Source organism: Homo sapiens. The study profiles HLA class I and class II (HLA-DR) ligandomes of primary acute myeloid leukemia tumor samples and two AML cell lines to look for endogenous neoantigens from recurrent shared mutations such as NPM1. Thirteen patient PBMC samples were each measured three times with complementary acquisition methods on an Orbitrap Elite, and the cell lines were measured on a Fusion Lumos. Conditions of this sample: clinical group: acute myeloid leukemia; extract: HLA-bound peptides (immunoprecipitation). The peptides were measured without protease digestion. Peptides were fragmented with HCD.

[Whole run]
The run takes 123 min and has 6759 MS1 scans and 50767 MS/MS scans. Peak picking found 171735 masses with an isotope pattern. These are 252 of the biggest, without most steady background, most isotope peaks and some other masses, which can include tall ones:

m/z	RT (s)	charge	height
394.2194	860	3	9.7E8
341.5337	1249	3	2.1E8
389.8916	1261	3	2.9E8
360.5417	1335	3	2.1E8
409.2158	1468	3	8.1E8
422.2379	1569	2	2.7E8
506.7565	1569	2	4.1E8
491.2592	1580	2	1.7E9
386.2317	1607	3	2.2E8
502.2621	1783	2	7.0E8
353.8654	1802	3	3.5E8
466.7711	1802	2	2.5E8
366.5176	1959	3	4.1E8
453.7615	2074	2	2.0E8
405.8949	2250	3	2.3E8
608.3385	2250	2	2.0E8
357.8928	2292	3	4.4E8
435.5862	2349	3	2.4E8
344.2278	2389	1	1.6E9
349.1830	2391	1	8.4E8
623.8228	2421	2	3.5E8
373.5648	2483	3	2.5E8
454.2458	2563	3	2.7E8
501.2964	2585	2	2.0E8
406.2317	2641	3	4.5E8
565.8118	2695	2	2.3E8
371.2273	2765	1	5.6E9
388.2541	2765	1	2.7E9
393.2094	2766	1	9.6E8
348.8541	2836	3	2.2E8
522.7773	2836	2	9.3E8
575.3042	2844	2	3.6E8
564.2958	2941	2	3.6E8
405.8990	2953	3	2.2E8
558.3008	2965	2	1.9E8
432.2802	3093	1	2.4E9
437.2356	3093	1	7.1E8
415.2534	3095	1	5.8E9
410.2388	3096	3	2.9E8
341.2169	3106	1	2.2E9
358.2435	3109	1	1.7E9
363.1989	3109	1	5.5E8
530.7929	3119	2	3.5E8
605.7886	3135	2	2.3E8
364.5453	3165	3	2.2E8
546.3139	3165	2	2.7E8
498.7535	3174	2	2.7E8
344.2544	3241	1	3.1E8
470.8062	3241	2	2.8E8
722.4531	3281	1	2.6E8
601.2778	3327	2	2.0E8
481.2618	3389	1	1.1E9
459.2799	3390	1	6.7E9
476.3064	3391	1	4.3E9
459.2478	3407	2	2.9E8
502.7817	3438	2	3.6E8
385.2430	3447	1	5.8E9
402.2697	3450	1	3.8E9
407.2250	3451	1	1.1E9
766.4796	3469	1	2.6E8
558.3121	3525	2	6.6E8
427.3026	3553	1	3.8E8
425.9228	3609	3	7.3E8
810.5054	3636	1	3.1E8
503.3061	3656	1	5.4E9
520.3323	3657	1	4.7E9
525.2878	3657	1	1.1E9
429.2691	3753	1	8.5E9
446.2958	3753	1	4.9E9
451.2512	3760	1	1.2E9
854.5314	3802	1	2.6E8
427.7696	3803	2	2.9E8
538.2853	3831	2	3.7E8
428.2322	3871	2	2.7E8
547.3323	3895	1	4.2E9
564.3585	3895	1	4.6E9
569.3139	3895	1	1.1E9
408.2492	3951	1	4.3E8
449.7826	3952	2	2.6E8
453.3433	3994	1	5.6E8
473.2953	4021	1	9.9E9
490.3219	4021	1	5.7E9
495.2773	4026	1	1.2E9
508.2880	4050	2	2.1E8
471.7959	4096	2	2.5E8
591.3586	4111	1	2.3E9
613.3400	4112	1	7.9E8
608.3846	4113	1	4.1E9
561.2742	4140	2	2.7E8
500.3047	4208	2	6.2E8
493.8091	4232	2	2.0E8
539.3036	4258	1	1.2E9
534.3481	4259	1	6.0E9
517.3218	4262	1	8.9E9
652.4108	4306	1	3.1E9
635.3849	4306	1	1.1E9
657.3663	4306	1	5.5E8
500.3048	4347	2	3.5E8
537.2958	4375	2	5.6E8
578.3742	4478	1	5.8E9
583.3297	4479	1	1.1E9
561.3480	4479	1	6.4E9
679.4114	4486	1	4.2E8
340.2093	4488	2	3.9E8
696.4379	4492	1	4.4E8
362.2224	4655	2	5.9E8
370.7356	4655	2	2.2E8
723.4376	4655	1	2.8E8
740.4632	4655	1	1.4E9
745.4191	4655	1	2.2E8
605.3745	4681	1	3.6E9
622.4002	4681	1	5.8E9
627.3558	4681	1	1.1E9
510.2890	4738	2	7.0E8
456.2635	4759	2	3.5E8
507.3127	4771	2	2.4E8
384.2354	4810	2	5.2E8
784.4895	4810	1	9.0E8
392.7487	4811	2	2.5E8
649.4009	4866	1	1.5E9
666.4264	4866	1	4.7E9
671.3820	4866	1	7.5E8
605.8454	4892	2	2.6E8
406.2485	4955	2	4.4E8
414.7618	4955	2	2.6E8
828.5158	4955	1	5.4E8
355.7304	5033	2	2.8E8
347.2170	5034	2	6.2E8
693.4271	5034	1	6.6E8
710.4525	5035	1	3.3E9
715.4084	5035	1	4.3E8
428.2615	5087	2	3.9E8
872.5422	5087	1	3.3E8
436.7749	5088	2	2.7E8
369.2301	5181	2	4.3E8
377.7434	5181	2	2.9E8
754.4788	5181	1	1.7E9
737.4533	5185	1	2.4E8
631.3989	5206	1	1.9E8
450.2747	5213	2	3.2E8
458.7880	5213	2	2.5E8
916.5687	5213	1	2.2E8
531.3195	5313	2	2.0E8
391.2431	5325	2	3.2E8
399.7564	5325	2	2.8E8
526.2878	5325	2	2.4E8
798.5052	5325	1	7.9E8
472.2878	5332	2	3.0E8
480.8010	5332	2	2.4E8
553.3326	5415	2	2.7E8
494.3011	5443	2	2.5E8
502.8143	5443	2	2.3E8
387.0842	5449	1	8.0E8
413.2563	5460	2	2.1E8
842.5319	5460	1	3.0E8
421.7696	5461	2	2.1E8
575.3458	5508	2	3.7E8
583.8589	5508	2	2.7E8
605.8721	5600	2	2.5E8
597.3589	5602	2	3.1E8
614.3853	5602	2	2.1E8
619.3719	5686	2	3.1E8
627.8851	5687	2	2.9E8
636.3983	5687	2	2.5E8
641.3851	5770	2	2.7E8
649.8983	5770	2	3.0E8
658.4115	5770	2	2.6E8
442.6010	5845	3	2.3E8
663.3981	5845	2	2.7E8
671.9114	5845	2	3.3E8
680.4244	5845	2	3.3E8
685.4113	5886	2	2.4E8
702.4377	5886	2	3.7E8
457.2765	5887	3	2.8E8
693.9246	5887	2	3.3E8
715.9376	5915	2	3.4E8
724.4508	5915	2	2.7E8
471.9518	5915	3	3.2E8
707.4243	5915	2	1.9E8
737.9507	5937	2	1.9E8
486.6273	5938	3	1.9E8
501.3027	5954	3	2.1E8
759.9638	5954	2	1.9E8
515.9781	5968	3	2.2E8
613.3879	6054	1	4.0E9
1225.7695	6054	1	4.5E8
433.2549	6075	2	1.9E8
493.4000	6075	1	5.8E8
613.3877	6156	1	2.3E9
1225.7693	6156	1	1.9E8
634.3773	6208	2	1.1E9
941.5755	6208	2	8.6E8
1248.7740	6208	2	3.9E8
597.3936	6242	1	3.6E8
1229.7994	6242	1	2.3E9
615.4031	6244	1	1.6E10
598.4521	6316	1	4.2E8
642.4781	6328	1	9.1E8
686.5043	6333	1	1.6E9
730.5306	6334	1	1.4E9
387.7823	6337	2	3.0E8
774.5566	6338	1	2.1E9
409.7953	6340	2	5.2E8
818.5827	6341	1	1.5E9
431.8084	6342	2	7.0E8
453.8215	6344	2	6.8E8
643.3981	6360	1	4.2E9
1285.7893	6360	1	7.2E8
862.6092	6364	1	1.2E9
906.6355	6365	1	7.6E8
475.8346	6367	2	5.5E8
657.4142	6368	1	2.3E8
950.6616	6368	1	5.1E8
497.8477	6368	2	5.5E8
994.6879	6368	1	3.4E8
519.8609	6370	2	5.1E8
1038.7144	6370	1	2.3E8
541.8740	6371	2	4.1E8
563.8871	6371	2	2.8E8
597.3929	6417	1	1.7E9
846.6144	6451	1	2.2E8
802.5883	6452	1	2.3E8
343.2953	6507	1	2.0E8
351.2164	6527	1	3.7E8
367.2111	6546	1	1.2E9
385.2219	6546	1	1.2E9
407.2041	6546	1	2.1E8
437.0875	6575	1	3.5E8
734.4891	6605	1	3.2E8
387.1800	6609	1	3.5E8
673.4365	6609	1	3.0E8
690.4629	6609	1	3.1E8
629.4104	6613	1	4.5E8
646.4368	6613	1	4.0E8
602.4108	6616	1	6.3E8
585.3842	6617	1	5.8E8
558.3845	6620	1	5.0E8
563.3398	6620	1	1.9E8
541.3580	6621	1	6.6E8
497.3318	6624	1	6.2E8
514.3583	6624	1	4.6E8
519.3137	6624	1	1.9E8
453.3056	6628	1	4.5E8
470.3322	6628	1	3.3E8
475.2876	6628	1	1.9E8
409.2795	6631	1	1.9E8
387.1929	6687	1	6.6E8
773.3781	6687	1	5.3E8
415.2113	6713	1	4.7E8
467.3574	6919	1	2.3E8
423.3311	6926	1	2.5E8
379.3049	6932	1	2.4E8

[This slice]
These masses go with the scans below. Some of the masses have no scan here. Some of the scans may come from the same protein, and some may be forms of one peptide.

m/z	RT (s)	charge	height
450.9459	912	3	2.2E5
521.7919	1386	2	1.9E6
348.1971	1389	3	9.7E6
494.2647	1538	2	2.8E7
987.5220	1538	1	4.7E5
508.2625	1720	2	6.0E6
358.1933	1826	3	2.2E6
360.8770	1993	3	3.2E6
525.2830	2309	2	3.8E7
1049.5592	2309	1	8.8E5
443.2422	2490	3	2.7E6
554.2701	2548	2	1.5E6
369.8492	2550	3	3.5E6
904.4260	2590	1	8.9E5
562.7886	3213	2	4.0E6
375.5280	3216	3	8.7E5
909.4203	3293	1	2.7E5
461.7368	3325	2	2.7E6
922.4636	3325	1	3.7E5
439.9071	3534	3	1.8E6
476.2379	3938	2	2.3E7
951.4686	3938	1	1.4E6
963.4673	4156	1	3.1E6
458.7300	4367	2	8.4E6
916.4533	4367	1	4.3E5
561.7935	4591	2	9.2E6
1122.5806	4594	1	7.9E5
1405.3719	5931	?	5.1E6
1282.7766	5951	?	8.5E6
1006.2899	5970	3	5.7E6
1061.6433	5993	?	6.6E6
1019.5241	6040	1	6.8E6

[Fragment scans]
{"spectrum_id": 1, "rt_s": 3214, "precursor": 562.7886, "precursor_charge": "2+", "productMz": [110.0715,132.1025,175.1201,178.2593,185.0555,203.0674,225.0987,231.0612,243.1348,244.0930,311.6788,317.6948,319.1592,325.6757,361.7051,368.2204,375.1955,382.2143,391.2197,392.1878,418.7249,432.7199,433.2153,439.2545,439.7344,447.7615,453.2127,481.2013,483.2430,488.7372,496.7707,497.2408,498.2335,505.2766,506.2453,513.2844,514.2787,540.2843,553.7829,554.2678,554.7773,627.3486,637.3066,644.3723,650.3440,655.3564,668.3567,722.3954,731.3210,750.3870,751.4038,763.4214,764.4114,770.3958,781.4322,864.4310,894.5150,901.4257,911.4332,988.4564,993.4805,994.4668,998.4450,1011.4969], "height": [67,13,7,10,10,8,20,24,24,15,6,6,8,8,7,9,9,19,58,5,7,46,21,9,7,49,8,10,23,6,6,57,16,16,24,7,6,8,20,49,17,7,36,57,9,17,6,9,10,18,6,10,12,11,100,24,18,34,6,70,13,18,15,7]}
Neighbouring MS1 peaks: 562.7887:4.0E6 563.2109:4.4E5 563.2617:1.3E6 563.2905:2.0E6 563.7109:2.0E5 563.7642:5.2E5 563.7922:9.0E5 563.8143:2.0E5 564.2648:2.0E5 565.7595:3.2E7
Peaks accounted for:
- Imm-H, 110.0715
- y1, 132.1025
- a2, 203.0674
- b2, 231.0612
- y2-H2O, 243.1348
- internal NE, 244.0930
- b5++, 319.1592
- y6-H2O++, 382.2143
- y6++, 391.2197
- b7++, 432.7199
- y7++, 447.7615
- a4, 453.2127
- b4, 481.2013
- b8++, 497.2408
- y8++, 505.2766
- precursor-H2O++, 553.7829
- y5-NH3, 627.3486
- b5, 637.3066
- y5, 644.3723
- a6, 722.3954
- b6, 750.3870
- y6-H2O, 763.4214
- y6-NH3, 764.4114
- y6, 781.4322
- b7, 864.4310
- y7, 894.5150
- b8, 993.4805
Likeliest peptide: DDLHRINEL, high, 99%

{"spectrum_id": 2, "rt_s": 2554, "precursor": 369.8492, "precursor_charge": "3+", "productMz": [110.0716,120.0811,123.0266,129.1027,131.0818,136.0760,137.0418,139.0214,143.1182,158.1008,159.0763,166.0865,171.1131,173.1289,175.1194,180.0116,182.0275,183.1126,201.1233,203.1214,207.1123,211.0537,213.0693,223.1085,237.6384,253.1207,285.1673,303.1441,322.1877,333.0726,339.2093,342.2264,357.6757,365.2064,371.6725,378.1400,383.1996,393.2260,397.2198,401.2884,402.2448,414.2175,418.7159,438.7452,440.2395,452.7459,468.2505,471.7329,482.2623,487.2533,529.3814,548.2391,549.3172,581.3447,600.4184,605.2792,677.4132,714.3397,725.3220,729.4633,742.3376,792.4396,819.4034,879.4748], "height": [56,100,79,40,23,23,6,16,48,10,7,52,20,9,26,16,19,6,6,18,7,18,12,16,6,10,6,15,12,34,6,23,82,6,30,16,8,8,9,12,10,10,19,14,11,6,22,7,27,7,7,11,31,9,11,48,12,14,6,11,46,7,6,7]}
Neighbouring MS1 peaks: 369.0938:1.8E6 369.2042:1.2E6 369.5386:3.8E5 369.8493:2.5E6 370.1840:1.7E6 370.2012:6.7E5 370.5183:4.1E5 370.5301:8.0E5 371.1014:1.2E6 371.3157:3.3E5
Peaks accounted for:
- Imm-H, 110.0716
- Imm-F, 120.0811
- y1, 166.0865
- y2, 253.1207
- b5++, 303.1441
- internal HAR, 365.2064
- b6++, 371.6725
- b3, 378.1400
- b8++, 471.7329
- b5, 605.2792
- a6, 714.3397
- b6, 742.3376
Likeliest peptide: (pyro)-QEHARHISF, high, 98%
Probably mixed in: MVSDKFQVR/3 at m/z 370.53, with y1 175.1194, y3 402.2448, y4 549.3172, y5 677.4132, y6 792.4396, y7 879.4748

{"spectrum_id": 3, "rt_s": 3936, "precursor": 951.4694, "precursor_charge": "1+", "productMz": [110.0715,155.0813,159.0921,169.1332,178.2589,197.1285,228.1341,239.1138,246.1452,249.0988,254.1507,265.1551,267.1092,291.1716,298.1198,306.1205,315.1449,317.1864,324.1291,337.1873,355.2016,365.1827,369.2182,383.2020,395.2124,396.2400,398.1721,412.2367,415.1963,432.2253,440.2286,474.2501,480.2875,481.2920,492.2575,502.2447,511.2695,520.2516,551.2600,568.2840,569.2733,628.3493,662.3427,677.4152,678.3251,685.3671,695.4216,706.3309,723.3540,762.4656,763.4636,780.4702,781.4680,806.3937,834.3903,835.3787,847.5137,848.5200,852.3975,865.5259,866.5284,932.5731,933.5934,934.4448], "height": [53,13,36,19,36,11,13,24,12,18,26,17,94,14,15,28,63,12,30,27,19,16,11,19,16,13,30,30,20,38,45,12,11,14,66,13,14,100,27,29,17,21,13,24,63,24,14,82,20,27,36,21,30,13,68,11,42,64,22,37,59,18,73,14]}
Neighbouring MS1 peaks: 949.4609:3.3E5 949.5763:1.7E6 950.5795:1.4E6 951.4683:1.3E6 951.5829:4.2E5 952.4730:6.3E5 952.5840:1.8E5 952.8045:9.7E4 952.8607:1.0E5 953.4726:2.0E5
Peaks accounted for:
- Imm-H, 110.0715
- Imm-W, 159.0921
- y2-H2O, 228.1341
- a2, 239.1138
- y2, 246.1452
- internal GPV, 254.1507
- b2, 267.1092
- b3, 324.1291
- y3, 432.2253
- internal GPVW, 440.2286
- a5, 492.2575
- b5-H2O, 502.2447
- internal PVWQ, 511.2695
- b5, 520.2516
- y5, 628.3493
- y6, 685.3671
- b6, 706.3309
- a7, 806.3937
- b7, 834.3903
- precursor-NH3, 934.4448
Likeliest peptide: HEGPVWQV, high, 99%

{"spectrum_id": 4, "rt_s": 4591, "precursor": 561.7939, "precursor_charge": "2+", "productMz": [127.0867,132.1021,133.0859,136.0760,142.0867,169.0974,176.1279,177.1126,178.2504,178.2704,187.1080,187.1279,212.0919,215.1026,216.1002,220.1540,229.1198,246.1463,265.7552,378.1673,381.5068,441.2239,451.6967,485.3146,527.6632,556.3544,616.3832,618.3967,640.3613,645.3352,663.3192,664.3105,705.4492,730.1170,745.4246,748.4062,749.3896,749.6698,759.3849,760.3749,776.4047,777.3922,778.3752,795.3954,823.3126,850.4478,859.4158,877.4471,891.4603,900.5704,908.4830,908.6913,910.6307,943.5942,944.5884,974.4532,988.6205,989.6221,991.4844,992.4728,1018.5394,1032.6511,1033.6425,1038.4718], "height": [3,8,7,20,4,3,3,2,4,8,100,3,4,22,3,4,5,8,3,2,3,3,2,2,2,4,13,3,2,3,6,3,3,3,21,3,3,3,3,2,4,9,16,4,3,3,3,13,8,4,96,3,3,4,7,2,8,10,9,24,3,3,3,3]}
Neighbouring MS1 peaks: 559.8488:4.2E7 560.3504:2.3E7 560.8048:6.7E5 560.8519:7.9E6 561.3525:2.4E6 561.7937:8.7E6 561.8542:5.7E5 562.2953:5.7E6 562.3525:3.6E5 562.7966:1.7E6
Peaks accounted for:
- y1, 132.1021
- Imm-Y, 136.0760
- a2, 187.1080
- b2, 215.1026
- internal TN, 216.1002
- y2-NH3, 229.1198
- y2, 246.1463
- b3, 378.1673
- y5, 616.3832
- b5, 663.3192
- y6, 745.4246
- a6, 748.4062
- b6-NH3, 759.3849
- b6, 776.4047
- b7-H2O, 859.4158
- b7, 877.4471
- y7-NH3, 891.4603
- y7, 908.4830
- b8-NH3, 974.4532
- b8, 991.4844
Likeliest peptide: DVYERLTNL, high, 99%

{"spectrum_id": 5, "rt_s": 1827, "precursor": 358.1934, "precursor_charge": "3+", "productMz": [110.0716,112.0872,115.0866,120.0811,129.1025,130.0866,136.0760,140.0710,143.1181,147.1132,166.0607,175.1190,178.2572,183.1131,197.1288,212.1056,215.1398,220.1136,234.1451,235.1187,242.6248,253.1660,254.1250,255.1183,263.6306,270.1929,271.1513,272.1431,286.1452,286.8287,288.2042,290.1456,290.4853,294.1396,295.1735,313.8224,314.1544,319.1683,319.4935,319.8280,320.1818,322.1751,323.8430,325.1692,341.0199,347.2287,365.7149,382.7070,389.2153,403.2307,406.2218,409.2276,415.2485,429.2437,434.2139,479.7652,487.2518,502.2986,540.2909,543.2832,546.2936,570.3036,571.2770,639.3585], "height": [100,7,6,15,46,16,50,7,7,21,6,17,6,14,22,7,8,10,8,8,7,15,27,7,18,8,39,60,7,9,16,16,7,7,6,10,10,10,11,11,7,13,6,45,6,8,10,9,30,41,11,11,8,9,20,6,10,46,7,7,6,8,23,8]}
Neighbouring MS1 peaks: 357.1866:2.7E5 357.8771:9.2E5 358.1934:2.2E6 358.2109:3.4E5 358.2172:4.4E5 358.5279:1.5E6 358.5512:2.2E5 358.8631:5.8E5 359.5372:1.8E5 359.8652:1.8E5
Peaks accounted for:
- Imm-H, 110.0716
- Imm-R-NH3, 112.0872
- Imm-Y, 136.0760
- b2-NH3, 254.1250
- b2, 271.1513
- y5++, 320.1818
- y3, 389.2153
- a3, 406.2218
- b3, 434.2139
- y7++, 479.7652
- y4, 502.2986
- a4, 543.2832
- b4, 571.2770
- y5, 639.3585
Likeliest peptide: NRYHIRDV, high, 99%

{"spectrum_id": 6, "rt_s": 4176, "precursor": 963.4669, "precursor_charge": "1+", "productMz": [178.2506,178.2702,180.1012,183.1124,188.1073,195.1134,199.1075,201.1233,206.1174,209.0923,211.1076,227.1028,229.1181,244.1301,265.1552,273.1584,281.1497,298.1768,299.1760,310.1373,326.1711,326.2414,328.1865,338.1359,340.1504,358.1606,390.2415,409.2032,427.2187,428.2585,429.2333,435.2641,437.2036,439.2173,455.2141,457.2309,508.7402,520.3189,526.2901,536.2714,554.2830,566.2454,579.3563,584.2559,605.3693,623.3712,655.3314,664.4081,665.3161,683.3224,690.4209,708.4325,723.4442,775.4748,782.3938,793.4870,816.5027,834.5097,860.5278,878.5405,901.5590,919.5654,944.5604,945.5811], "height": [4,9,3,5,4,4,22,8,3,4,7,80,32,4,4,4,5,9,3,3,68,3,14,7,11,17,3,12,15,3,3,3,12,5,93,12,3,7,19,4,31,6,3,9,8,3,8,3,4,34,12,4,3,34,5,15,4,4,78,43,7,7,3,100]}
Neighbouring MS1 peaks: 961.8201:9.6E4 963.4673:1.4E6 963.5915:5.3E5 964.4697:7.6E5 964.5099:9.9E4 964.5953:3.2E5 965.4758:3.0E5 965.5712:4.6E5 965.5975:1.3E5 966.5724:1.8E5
Peaks accounted for:
- a2, 199.1075
- b2, 227.1028
- y2, 281.1497
- a3, 298.1768
- b3, 326.1711
- internal VEV, 328.1865
- internal EVE-H2O, 340.1504
- internal EVE, 358.1606
- a4, 427.2187
- b4-H2O, 437.2036
- b4, 455.2141
- internal EVEV, 457.2309
- a5, 526.2901
- b5-H2O, 536.2714
- b5, 554.2830
- a6, 655.3314
- b6-H2O, 665.3161
- b6, 683.3224
- b7, 782.3938
Likeliest peptide: PEVEVEVY, high, 99%

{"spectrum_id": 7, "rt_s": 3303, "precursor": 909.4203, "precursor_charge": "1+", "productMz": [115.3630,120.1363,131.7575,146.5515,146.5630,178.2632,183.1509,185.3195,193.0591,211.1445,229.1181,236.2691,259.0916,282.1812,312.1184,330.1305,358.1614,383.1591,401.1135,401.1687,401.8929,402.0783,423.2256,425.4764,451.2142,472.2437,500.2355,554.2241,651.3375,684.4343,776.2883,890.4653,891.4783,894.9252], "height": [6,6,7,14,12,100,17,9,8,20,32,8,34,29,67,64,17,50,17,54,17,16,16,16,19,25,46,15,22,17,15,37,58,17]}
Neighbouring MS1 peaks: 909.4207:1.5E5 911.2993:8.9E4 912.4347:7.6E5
Peaks accounted for:
- b2, 259.0916
- b3, 330.1305
- b4-H2O, 383.1591
- b4, 401.1687
- a5, 472.2437
- b5, 500.2355
- y6, 651.3375
Likeliest peptide: EEAAVVEY, high, 98%

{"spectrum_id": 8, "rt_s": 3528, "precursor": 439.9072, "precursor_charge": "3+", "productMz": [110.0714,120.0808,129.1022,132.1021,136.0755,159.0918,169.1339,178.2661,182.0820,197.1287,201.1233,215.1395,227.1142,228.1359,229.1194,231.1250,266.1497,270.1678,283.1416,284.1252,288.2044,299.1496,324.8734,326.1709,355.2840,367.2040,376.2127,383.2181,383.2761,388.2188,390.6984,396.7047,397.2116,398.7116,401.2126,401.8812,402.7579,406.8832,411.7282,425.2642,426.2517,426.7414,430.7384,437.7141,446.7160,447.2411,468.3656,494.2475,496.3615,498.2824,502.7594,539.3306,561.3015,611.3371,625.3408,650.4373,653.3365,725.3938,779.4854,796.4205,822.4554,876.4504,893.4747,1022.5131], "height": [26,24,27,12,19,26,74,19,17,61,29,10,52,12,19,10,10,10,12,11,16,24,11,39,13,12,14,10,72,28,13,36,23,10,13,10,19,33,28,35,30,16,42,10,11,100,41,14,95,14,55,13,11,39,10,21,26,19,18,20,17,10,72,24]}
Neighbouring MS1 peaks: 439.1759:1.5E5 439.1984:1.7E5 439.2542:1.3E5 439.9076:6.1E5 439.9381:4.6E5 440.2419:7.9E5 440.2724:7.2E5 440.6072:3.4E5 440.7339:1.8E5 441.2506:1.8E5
Peaks accounted for:
- Imm-H, 110.0714
- y1, 132.1021
- Imm-W, 159.0918
- a2, 169.1339
- b2, 197.1287
- internal PGQ, 283.1416
- internal EPG, 284.1252
- y2, 288.2044
- internal PVE, 326.1709
- y6++, 398.7116
- y10+++, 406.8832
- y3, 425.2642
- y7++, 447.2411
- y8-H2O++, 502.7594
- y9++, 561.3015
- y4, 611.3371
- y6, 796.4205
- y7-NH3, 876.4504
- y7, 893.4747
- y8, 1022.5131
Likeliest peptide: VPVEPGQWHRL, high, 99%

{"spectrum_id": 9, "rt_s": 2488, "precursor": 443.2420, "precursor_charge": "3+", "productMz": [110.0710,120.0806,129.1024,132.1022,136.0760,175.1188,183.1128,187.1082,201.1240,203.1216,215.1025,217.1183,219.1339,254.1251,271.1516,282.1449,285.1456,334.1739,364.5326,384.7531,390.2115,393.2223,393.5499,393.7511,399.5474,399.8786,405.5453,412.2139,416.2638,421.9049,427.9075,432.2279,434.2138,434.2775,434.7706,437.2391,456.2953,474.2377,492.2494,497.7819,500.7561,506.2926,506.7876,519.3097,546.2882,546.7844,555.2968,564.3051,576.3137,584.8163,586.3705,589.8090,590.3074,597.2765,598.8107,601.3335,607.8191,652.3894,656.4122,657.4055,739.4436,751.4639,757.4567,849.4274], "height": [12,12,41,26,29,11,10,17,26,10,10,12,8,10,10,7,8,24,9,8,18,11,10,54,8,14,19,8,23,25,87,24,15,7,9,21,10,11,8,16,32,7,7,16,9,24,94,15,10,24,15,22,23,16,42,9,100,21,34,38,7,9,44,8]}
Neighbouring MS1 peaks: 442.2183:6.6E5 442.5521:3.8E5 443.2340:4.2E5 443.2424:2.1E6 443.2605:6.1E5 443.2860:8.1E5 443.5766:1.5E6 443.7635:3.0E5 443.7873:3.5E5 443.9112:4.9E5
Peaks accounted for:
- y1, 132.1022
- Imm-Y, 136.0760
- y2-H2O, 201.1240
- y2, 219.1339
- b2-NH3, 254.1251
- b2, 271.1516
- b3, 434.2138
- precursor-H2O+++, 437.2391
- b7++, 497.7819
- b8-H2O++, 546.2882
- b8-NH3++, 546.7844
- b8++, 555.2968
- b9-H2O++, 589.8090
- b9-H2O++ iso1, 590.3074
- b4, 597.2765
- b9++, 598.8107
- y5-NH3, 601.3335
- b6-NH3, 849.4274
Likeliest peptide: NRYYLRKDSL, high, 99%

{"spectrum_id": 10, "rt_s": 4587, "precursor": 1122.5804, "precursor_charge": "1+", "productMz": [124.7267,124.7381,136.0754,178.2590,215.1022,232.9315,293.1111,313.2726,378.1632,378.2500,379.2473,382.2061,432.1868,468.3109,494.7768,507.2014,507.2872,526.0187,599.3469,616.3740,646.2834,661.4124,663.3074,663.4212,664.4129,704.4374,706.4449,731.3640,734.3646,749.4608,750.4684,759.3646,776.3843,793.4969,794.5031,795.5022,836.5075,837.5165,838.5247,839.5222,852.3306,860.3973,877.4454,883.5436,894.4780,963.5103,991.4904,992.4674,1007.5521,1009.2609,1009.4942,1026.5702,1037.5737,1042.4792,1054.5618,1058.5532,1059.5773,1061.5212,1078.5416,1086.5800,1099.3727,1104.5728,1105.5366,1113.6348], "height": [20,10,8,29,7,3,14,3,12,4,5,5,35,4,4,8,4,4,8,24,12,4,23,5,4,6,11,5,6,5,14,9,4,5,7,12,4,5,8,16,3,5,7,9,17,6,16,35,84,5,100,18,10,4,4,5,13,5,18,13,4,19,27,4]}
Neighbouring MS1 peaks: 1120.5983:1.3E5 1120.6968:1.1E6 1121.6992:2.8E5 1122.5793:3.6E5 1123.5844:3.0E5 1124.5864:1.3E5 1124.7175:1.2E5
Same neutral mass as scan 4, in a different charge state and at about the same time. Shared peaks include that scan's b2, b3, b5, b7, b8 and y5.
Peaks accounted for:
- Imm-Y, 136.0754
- b2, 215.1022
- b3, 378.1632
- b4, 507.2014
- y5-NH3, 599.3469
- y5, 616.3740
- b5-NH3, 646.2834
- b5, 663.3074
- b6-NH3, 759.3646
- b6, 776.3843
- b7, 877.4454
- b8, 991.4904
- y8, 1007.5521
- precursor-H2O, 1104.5728
- precursor-NH3, 1105.5366
Likeliest peptide: DVYERLTNL, high, 99%

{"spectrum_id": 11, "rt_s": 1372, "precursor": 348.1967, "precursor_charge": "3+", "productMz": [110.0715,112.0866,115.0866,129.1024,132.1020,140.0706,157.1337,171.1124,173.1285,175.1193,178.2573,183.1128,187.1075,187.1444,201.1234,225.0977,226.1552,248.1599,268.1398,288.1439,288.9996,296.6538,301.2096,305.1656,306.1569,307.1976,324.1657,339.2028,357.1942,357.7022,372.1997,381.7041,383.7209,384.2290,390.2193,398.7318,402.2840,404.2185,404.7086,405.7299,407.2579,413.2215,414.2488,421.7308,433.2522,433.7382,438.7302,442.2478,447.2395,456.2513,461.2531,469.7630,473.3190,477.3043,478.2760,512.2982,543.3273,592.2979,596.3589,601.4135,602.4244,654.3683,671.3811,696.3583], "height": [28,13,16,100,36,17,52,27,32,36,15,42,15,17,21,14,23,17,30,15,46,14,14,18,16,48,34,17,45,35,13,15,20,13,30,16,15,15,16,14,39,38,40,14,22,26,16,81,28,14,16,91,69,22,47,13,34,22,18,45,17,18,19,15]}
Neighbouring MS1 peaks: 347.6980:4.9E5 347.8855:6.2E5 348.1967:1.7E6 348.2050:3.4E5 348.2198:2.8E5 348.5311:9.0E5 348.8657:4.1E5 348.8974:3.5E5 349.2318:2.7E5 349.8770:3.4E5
Peaks accounted for:
- Imm-R-NH3, 112.0866
- y1, 132.1020
- b6++, 357.1942
- b3, 372.1997
- y7-NH3++, 405.7299
- y7++, 414.2488
- b8-H2O++, 447.2395
- b8++, 456.2513
- y8-NH3++, 469.7630
- y8++, 478.2760
- y5, 543.3273
- y6, 671.3811
- b6-NH3, 696.3583
Likeliest peptide: SQRQGRPTL, high, 99%

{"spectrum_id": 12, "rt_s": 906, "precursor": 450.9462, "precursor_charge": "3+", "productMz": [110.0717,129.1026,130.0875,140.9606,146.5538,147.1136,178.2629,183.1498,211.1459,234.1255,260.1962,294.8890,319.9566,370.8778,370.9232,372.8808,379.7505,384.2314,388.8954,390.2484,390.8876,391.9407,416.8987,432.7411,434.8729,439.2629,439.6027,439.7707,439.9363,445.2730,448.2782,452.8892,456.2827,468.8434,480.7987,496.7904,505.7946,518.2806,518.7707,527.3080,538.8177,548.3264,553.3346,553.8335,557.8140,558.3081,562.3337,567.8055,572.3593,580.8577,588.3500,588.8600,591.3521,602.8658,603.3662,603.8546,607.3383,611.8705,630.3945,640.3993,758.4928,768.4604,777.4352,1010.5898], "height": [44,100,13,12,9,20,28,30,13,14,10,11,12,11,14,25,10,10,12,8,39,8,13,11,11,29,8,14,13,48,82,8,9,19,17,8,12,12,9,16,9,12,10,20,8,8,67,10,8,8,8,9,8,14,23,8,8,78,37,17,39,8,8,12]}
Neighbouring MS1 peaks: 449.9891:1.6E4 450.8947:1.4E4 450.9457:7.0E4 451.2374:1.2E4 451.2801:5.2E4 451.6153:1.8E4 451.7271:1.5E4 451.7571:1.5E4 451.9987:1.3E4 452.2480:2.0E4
Peaks accounted for:
- Imm-H, 110.0717
- y1-H2O, 129.1026
- y1-NH3, 130.0875
- y1, 147.1136
- b2-NH3, 211.1459
- y2, 260.1962
- y6++, 379.7505
- b4-NH3, 439.2629
- y7-NH3++, 439.7707
- precursor-NH3+++, 445.2730
- y7++, 448.2782
- b4, 456.2827
- b8++, 496.7904
- y8++, 505.7946
- y9-H2O++, 553.3346
- y9-NH3++, 553.8335
- y9++, 562.3337
- b10++, 602.8658
- y10-NH3++, 603.3662
- y10++, 611.8705
- y5, 630.3945
- y6, 758.4928
- y8, 1010.5898
Likeliest peptide: KVLDHKDRVLK, high, 99%

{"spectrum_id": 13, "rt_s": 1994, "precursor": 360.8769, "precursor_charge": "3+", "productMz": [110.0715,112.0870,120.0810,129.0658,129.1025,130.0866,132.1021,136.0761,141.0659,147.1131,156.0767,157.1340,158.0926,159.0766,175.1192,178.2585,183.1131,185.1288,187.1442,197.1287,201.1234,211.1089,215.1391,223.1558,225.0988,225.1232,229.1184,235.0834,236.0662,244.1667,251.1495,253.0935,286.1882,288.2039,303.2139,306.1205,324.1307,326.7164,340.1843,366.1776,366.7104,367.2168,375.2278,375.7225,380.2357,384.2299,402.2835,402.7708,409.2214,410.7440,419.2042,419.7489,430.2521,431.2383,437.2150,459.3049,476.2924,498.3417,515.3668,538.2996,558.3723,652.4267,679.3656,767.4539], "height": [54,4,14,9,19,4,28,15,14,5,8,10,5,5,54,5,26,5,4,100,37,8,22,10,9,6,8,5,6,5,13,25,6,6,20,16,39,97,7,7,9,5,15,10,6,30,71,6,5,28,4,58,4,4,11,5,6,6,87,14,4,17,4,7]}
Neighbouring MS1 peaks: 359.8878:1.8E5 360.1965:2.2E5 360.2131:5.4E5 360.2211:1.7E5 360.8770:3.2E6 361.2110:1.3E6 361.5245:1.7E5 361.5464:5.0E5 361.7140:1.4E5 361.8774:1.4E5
Peaks accounted for:
- Imm-H, 110.0715
- Imm-R-NH3, 112.0870
- internal LA-CO, 157.1340
- y1-NH3, 158.0926
- y1, 175.1192
- internal LA, 185.1288
- a2, 215.1391
- internal HL-CO, 223.1558
- internal DH-CO, 225.0988
- b2-H2O, 225.1232
- internal HL, 251.1495
- internal DH, 253.0935
- y2-NH3, 286.1882
- y2, 303.2139
- internal ADH, 324.1307
- y5++, 326.7164
- internal DHL, 366.1776
- y6-H2O++, 375.2278
- y6++, 384.2299
- y3, 402.2835
- y7-H2O++, 410.7440
- y7++, 419.7489
- internal LADH, 437.2150
- y8++, 476.2924
- y4-NH3, 498.3417
- y4, 515.3668
- y5, 652.4267
- y6, 767.4539
Likeliest peptide: ELADHLVKR, high, 99%

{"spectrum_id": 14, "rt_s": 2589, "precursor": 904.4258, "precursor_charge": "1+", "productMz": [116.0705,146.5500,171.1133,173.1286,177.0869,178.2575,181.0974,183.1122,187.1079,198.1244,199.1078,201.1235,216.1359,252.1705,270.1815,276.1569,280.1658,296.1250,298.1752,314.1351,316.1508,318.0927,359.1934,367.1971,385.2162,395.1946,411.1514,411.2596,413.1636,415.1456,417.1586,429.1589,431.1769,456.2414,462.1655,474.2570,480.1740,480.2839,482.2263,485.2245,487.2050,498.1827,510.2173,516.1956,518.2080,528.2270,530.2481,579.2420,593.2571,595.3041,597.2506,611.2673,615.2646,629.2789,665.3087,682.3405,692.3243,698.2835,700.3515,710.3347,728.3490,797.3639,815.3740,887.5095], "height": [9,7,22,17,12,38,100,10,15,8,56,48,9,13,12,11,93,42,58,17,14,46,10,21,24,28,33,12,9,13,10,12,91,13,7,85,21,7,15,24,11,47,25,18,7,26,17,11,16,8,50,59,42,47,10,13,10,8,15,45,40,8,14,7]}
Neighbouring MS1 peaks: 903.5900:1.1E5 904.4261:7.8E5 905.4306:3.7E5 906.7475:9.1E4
Peaks accounted for:
- a2, 173.1286
- y2, 177.0869
- b2, 201.1235
- y3, 276.1569
- internal PTV-H2O, 280.1658
- internal DPT-H2O, 296.1250
- internal PTV, 298.1752
- internal DPT, 314.1351
- b3, 316.1508
- internal SDD, 318.0927
- y4-H2O, 359.1934
- b4-H2O, 413.1636
- internal SDDP, 415.1456
- internal DDPT, 429.1589
- b4, 431.1769
- y5-H2O, 456.2414
- y5, 474.2570
- b5-H2O, 510.2173
- b5, 528.2270
- b6-H2O, 611.2673
- b6, 629.2789
- a7, 700.3515
- b7-H2O, 710.3347
- b7, 728.3490
- b8-H2O, 797.3639
- b8, 815.3740
Likeliest peptide: LSDDPTVSA, high, 99%

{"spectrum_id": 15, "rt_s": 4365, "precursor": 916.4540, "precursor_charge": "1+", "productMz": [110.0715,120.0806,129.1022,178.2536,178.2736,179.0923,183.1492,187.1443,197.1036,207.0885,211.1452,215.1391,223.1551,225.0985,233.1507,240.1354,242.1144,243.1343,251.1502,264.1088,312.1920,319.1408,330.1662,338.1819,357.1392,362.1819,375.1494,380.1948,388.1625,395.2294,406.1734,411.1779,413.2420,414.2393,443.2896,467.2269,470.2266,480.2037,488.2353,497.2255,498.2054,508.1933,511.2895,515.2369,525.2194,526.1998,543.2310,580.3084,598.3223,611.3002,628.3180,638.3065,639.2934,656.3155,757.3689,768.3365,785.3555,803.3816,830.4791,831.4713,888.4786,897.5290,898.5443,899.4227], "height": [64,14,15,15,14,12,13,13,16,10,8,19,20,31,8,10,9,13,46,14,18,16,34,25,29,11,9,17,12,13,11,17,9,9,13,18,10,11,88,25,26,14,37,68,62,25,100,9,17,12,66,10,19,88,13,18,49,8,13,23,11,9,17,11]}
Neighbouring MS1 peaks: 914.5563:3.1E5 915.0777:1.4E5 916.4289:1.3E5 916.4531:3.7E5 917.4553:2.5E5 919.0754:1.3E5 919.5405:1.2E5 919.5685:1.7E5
Peaks accounted for:
- Imm-H, 110.0715
- Imm-F, 120.0806
- y2-H2O, 243.1343
- b3, 319.1408
- internal SHL, 338.1819
- internal HLE-H2O, 362.1819
- internal HLE, 380.1948
- b4-H2O, 388.1625
- b4, 406.1734
- internal SHLE, 467.2269
- y4, 511.2895
- a5, 515.2369
- b5-H2O, 525.2194
- b5-NH3, 526.1998
- b5, 543.2310
- y5-H2O, 580.3084
- y5, 598.3223
- a6, 628.3180
- b6-H2O, 638.3065
- b6-NH3, 639.2934
- b6, 656.3155
- a7, 757.3689
- b7-NH3, 768.3365
- b7, 785.3555
- precursor-NH3, 899.4227
Likeliest peptide: NGFSHLEL, high, 99%

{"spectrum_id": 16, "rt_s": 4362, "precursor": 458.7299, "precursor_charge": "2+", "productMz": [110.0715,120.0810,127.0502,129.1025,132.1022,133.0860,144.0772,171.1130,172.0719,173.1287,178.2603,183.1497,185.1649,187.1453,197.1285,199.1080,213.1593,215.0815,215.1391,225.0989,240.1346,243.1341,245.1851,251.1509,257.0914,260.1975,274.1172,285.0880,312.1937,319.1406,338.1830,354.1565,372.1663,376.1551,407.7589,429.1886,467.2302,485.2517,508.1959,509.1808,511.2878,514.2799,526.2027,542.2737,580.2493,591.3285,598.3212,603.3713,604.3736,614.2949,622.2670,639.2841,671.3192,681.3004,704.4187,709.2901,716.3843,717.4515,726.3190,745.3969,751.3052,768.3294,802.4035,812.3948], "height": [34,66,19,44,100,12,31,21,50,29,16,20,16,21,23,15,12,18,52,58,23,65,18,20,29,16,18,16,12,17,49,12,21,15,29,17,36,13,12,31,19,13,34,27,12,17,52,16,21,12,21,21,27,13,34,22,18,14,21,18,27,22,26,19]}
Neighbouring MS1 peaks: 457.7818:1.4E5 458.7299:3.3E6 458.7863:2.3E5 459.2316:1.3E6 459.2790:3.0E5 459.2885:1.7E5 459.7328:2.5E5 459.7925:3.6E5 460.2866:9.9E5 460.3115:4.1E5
The same neutral mass as scan 15, in a different charge state and at about the same time. The peaks in common include scan 15's b3, y4 and y5.
Peaks accounted for:
- Imm-H, 110.0715
- Imm-F, 120.0810
- y1, 132.1022
- a2, 144.0772
- b2, 172.0719
- y2-H2O, 243.1341
- b3, 319.1406
- internal SHL, 338.1830
- internal FSH-H2O, 354.1565
- internal FSH, 372.1663
- internal GFSH, 429.1886
- internal FSHL, 485.2517
- y4, 511.2878
- b5-NH3, 526.2027
- y5, 598.3212
- b6-NH3, 639.2841
- b7-NH3, 768.3294
- y7, 802.4035
Likeliest peptide: NGFSHLEL, high, 98%

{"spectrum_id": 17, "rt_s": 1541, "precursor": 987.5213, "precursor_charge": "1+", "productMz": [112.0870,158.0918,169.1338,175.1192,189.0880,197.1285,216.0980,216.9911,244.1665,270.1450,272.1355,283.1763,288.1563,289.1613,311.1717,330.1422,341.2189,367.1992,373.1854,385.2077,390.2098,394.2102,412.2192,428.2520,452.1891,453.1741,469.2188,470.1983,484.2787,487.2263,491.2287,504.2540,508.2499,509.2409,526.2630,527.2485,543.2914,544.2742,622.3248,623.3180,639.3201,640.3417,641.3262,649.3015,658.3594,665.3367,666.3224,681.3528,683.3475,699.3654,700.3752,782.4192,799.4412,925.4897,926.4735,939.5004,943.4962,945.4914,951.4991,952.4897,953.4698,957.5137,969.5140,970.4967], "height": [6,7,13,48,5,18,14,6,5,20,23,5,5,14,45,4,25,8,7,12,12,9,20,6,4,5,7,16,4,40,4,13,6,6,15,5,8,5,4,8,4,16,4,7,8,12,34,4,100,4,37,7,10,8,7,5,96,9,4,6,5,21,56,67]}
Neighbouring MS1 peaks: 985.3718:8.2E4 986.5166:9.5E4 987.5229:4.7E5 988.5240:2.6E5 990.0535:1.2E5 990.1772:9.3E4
Peaks accounted for:
- Imm-R-NH3, 112.0870
- internal VP-CO, 169.1338
- y1, 175.1192
- b2, 189.0880
- internal VP, 197.1285
- internal NT, 216.0980
- b3, 288.1563
- y2, 289.1613
- internal PVN, 311.1717
- internal NTN, 330.1422
- b4-H2O, 367.1992
- b4, 385.2077
- y3, 390.2098
- internal PVNT, 412.2192
- b5, 484.2787
- y4-NH3, 487.2263
- y4, 504.2540
- internal PVNTN, 526.2630
- b7-H2O, 681.3528
- y6-NH3, 683.3475
- b7, 699.3654
- y6, 700.3752
- y7-NH3, 782.4192
- y7, 799.4412
- precursor-H2O, 969.5140
- precursor-NH3, 970.4967
Likeliest peptide: STVPVNTNR, high, 99%

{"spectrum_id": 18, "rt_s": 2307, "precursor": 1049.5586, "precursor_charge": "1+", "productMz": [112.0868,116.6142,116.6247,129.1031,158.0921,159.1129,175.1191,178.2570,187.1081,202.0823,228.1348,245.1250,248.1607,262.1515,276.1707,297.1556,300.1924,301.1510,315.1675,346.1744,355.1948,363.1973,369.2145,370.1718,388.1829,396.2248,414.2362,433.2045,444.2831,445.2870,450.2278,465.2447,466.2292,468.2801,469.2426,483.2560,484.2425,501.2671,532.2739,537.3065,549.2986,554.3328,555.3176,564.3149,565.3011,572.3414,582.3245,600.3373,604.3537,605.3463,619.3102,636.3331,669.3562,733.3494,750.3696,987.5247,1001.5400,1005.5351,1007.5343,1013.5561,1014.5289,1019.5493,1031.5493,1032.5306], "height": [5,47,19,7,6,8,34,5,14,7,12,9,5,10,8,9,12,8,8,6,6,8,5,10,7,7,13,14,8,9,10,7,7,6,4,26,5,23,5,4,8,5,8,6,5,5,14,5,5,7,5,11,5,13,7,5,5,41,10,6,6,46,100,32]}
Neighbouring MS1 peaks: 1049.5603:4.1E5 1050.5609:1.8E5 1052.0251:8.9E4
Peaks accounted for:
- Imm-R-NH3, 112.0868
- a2, 159.1129
- y1, 175.1191
- b2, 187.1081
- internal NS, 202.0823
- internal IN, 228.1348
- y2, 262.1515
- internal INS-H2O, 297.1556
- b3, 300.1924
- internal NSV, 301.1510
- internal INS, 315.1675
- y3, 363.1973
- internal NSVS, 388.1829
- b4, 414.2362
- y4, 450.2278
- b5-H2O, 483.2560
- b5-NH3, 484.2425
- b5, 501.2671
- y5-NH3, 532.2739
- y5, 549.2986
- a6, 572.3414
- b6-H2O, 582.3245
- b6, 600.3373
- y6-NH3, 619.3102
- y6, 636.3331
- b7-H2O, 669.3562
- y7-NH3, 733.3494
- y7, 750.3696
- precursor-H2O, 1031.5493
- precursor-NH3, 1032.5306
Likeliest peptide: SVINSVSTSR, high, 99%

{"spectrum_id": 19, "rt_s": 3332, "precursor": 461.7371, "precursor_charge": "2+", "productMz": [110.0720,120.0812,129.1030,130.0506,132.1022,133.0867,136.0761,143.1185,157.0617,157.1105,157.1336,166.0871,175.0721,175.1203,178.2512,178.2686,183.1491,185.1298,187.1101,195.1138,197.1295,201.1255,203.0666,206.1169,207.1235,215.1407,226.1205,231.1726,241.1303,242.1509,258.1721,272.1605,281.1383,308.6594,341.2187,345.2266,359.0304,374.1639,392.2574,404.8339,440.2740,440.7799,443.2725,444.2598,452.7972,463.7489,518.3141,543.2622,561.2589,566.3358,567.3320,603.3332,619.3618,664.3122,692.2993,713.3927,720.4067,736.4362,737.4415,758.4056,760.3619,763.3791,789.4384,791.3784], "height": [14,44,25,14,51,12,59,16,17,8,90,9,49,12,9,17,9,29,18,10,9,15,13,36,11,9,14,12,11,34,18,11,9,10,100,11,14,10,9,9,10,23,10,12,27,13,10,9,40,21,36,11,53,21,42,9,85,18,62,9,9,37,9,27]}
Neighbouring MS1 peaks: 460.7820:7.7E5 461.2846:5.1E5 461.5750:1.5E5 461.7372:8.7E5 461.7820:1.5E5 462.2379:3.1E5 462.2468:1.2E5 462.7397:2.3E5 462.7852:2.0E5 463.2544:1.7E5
Peaks accounted for:
- y1, 132.1022
- a2, 175.0721
- b2, 203.0666
- y2, 231.1726
- b5++, 281.1383
- y4, 518.3141
- b5-H2O, 543.2622
- b5, 561.2589
- y5, 619.3618
- a6, 664.3122
- b6, 692.2993
- y6, 720.4067
- a7, 763.3791
- y7-H2O, 789.4384
- b7, 791.3784
Likeliest peptide: DSTTRMVL, high, 99%

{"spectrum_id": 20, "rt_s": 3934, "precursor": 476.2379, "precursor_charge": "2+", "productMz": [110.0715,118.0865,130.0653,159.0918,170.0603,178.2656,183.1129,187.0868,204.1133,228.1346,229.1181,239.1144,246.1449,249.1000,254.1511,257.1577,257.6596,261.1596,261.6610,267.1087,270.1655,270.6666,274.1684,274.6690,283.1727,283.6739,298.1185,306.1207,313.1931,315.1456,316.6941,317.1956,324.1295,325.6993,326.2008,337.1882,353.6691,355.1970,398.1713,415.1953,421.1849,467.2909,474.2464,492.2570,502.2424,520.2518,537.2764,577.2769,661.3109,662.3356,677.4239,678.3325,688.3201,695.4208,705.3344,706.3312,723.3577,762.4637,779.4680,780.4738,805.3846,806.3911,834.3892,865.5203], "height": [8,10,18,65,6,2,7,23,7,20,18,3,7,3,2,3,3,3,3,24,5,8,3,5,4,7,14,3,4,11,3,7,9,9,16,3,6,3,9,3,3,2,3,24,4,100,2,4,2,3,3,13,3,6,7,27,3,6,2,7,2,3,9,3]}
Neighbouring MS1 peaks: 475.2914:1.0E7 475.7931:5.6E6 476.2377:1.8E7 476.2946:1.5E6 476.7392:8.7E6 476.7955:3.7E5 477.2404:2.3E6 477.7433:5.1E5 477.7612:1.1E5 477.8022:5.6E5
The same neutral mass as scan 3, at another charge and at about the same time. Shared peaks include that scan's b2, b3, b5, b6, b7 and y2.
Peaks accounted for:
- Imm-H, 110.0715
- y1, 118.0865
- Imm-W, 159.0918
- y2-H2O, 228.1346
- y2-NH3, 229.1181
- a2, 239.1144
- y2, 246.1449
- b2-H2O, 249.1000
- internal GPV, 254.1511
- b2, 267.1087
- b3-H2O, 306.1207
- internal WQ, 315.1456
- b3, 324.1295
- b6++, 353.6691
- y3-NH3, 415.1953
- b4, 421.1849
- a5, 492.2570
- b5-H2O, 502.2424
- b5, 520.2518
- a6, 678.3325
- b6-H2O, 688.3201
- b6, 706.3312
- a7, 806.3911
- b7, 834.3892
Likeliest peptide: HEGPVWQV, high, 99%

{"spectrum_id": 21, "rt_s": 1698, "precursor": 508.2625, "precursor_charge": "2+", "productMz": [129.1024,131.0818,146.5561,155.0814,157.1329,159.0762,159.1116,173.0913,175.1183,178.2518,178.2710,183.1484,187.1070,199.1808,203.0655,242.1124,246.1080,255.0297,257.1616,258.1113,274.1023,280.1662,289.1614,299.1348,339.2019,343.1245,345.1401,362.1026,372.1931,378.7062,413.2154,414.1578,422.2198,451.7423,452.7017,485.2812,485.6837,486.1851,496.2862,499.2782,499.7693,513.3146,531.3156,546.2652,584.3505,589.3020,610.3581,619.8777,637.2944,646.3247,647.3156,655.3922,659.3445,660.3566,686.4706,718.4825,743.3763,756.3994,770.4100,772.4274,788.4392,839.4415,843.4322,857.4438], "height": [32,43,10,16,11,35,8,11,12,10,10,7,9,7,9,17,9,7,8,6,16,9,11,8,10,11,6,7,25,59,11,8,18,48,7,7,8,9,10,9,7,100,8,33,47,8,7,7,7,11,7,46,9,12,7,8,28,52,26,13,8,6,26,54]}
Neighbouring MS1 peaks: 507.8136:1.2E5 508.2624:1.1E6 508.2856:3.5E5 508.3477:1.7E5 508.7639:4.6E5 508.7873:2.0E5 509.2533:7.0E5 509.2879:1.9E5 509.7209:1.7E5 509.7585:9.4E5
Peaks accounted for:
- a2, 131.0818
- b2, 159.0762
- y1, 175.1183
- b3, 246.1080
- internal ASD, 274.1023
- internal PLQ, 339.2019
- b4-H2O, 343.1245
- internal ASDA, 345.1401
- b5-H2O, 414.1578
- y4-NH3, 496.2862
- y4, 513.3146
- y5, 584.3505
- y6, 655.3922
- y7, 770.4100
- y8-H2O, 839.4415
- y8, 857.4438
Likeliest peptide: SASDAAPLQR, high, 99%

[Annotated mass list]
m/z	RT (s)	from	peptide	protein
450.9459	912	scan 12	KVLDHKDRVLK	SAP130
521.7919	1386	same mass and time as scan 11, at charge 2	SQRQGRPTL	TBC1D22A
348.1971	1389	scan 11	SQRQGRPTL	TBC1D22A
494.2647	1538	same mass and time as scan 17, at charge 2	STVPVNTNR	AGRN
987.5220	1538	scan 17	STVPVNTNR	AGRN
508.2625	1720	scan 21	SASDAAPLQR	TBC1D22A
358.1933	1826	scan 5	NRYHIRDV	NARS1
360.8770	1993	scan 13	ELADHLVKR	INTS1
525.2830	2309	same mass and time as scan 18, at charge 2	SVINSVSTSR	TFAP4
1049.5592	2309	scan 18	SVINSVSTSR	TFAP4
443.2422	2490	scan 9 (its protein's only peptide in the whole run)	NRYYLRKDSL	ATG2B (rests on one peptide)
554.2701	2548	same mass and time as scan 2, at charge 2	(pyro)-QEHARHISF	DLGAP5
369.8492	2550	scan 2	(pyro)-QEHARHISF	DLGAP5
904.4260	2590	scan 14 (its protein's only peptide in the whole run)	LSDDPTVSA	PSMG2 (rests on one peptide)
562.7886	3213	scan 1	DDLHRINEL	SAP130
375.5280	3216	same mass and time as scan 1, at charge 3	DDLHRINEL	SAP130
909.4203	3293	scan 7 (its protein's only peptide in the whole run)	EEAAVVEY	ABI2 (rests on one peptide)
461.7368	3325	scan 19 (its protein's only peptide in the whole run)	DSTTRMVL	COPS8 (rests on one peptide)
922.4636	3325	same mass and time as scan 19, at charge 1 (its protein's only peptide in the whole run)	DSTTRMVL	COPS8 (rests on one peptide)
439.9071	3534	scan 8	VPVEPGQWHRL	AGRN
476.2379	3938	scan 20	HEGPVWQV	SEC13
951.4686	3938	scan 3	HEGPVWQV	SEC13
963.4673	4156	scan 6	PEVEVEVY	KIAA0930
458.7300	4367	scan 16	NGFSHLEL	AGRN
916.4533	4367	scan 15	NGFSHLEL	AGRN
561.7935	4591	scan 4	DVYERLTNL	SAP130
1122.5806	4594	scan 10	DVYERLTNL	SAP130
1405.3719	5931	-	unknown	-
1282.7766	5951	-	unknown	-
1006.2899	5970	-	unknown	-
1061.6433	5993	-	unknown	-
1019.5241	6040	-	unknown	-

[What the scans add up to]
- Scans 1, 4, 10 and 12: 3 peptides of Histone deacetylase complex subunit SAP130 (SAP130, Q9H0E3). These scans cover residues 964-972, 986-994 and 1018-1028 of its 1048 residues.
- Scans 8, 15, 16 and 17: 3 peptides of Agrin (AGRN, O00468). These scans cover residues 1447-1457, 1641-1648 and 1966-1974 of its 2068 residues.
- Scans 11 and 21: 2 peptides of TBC1 domain family member 22A (TBC1D22A, Q8WUA7). These scans cover residues 106-114 and 155-164 of its 517 residues.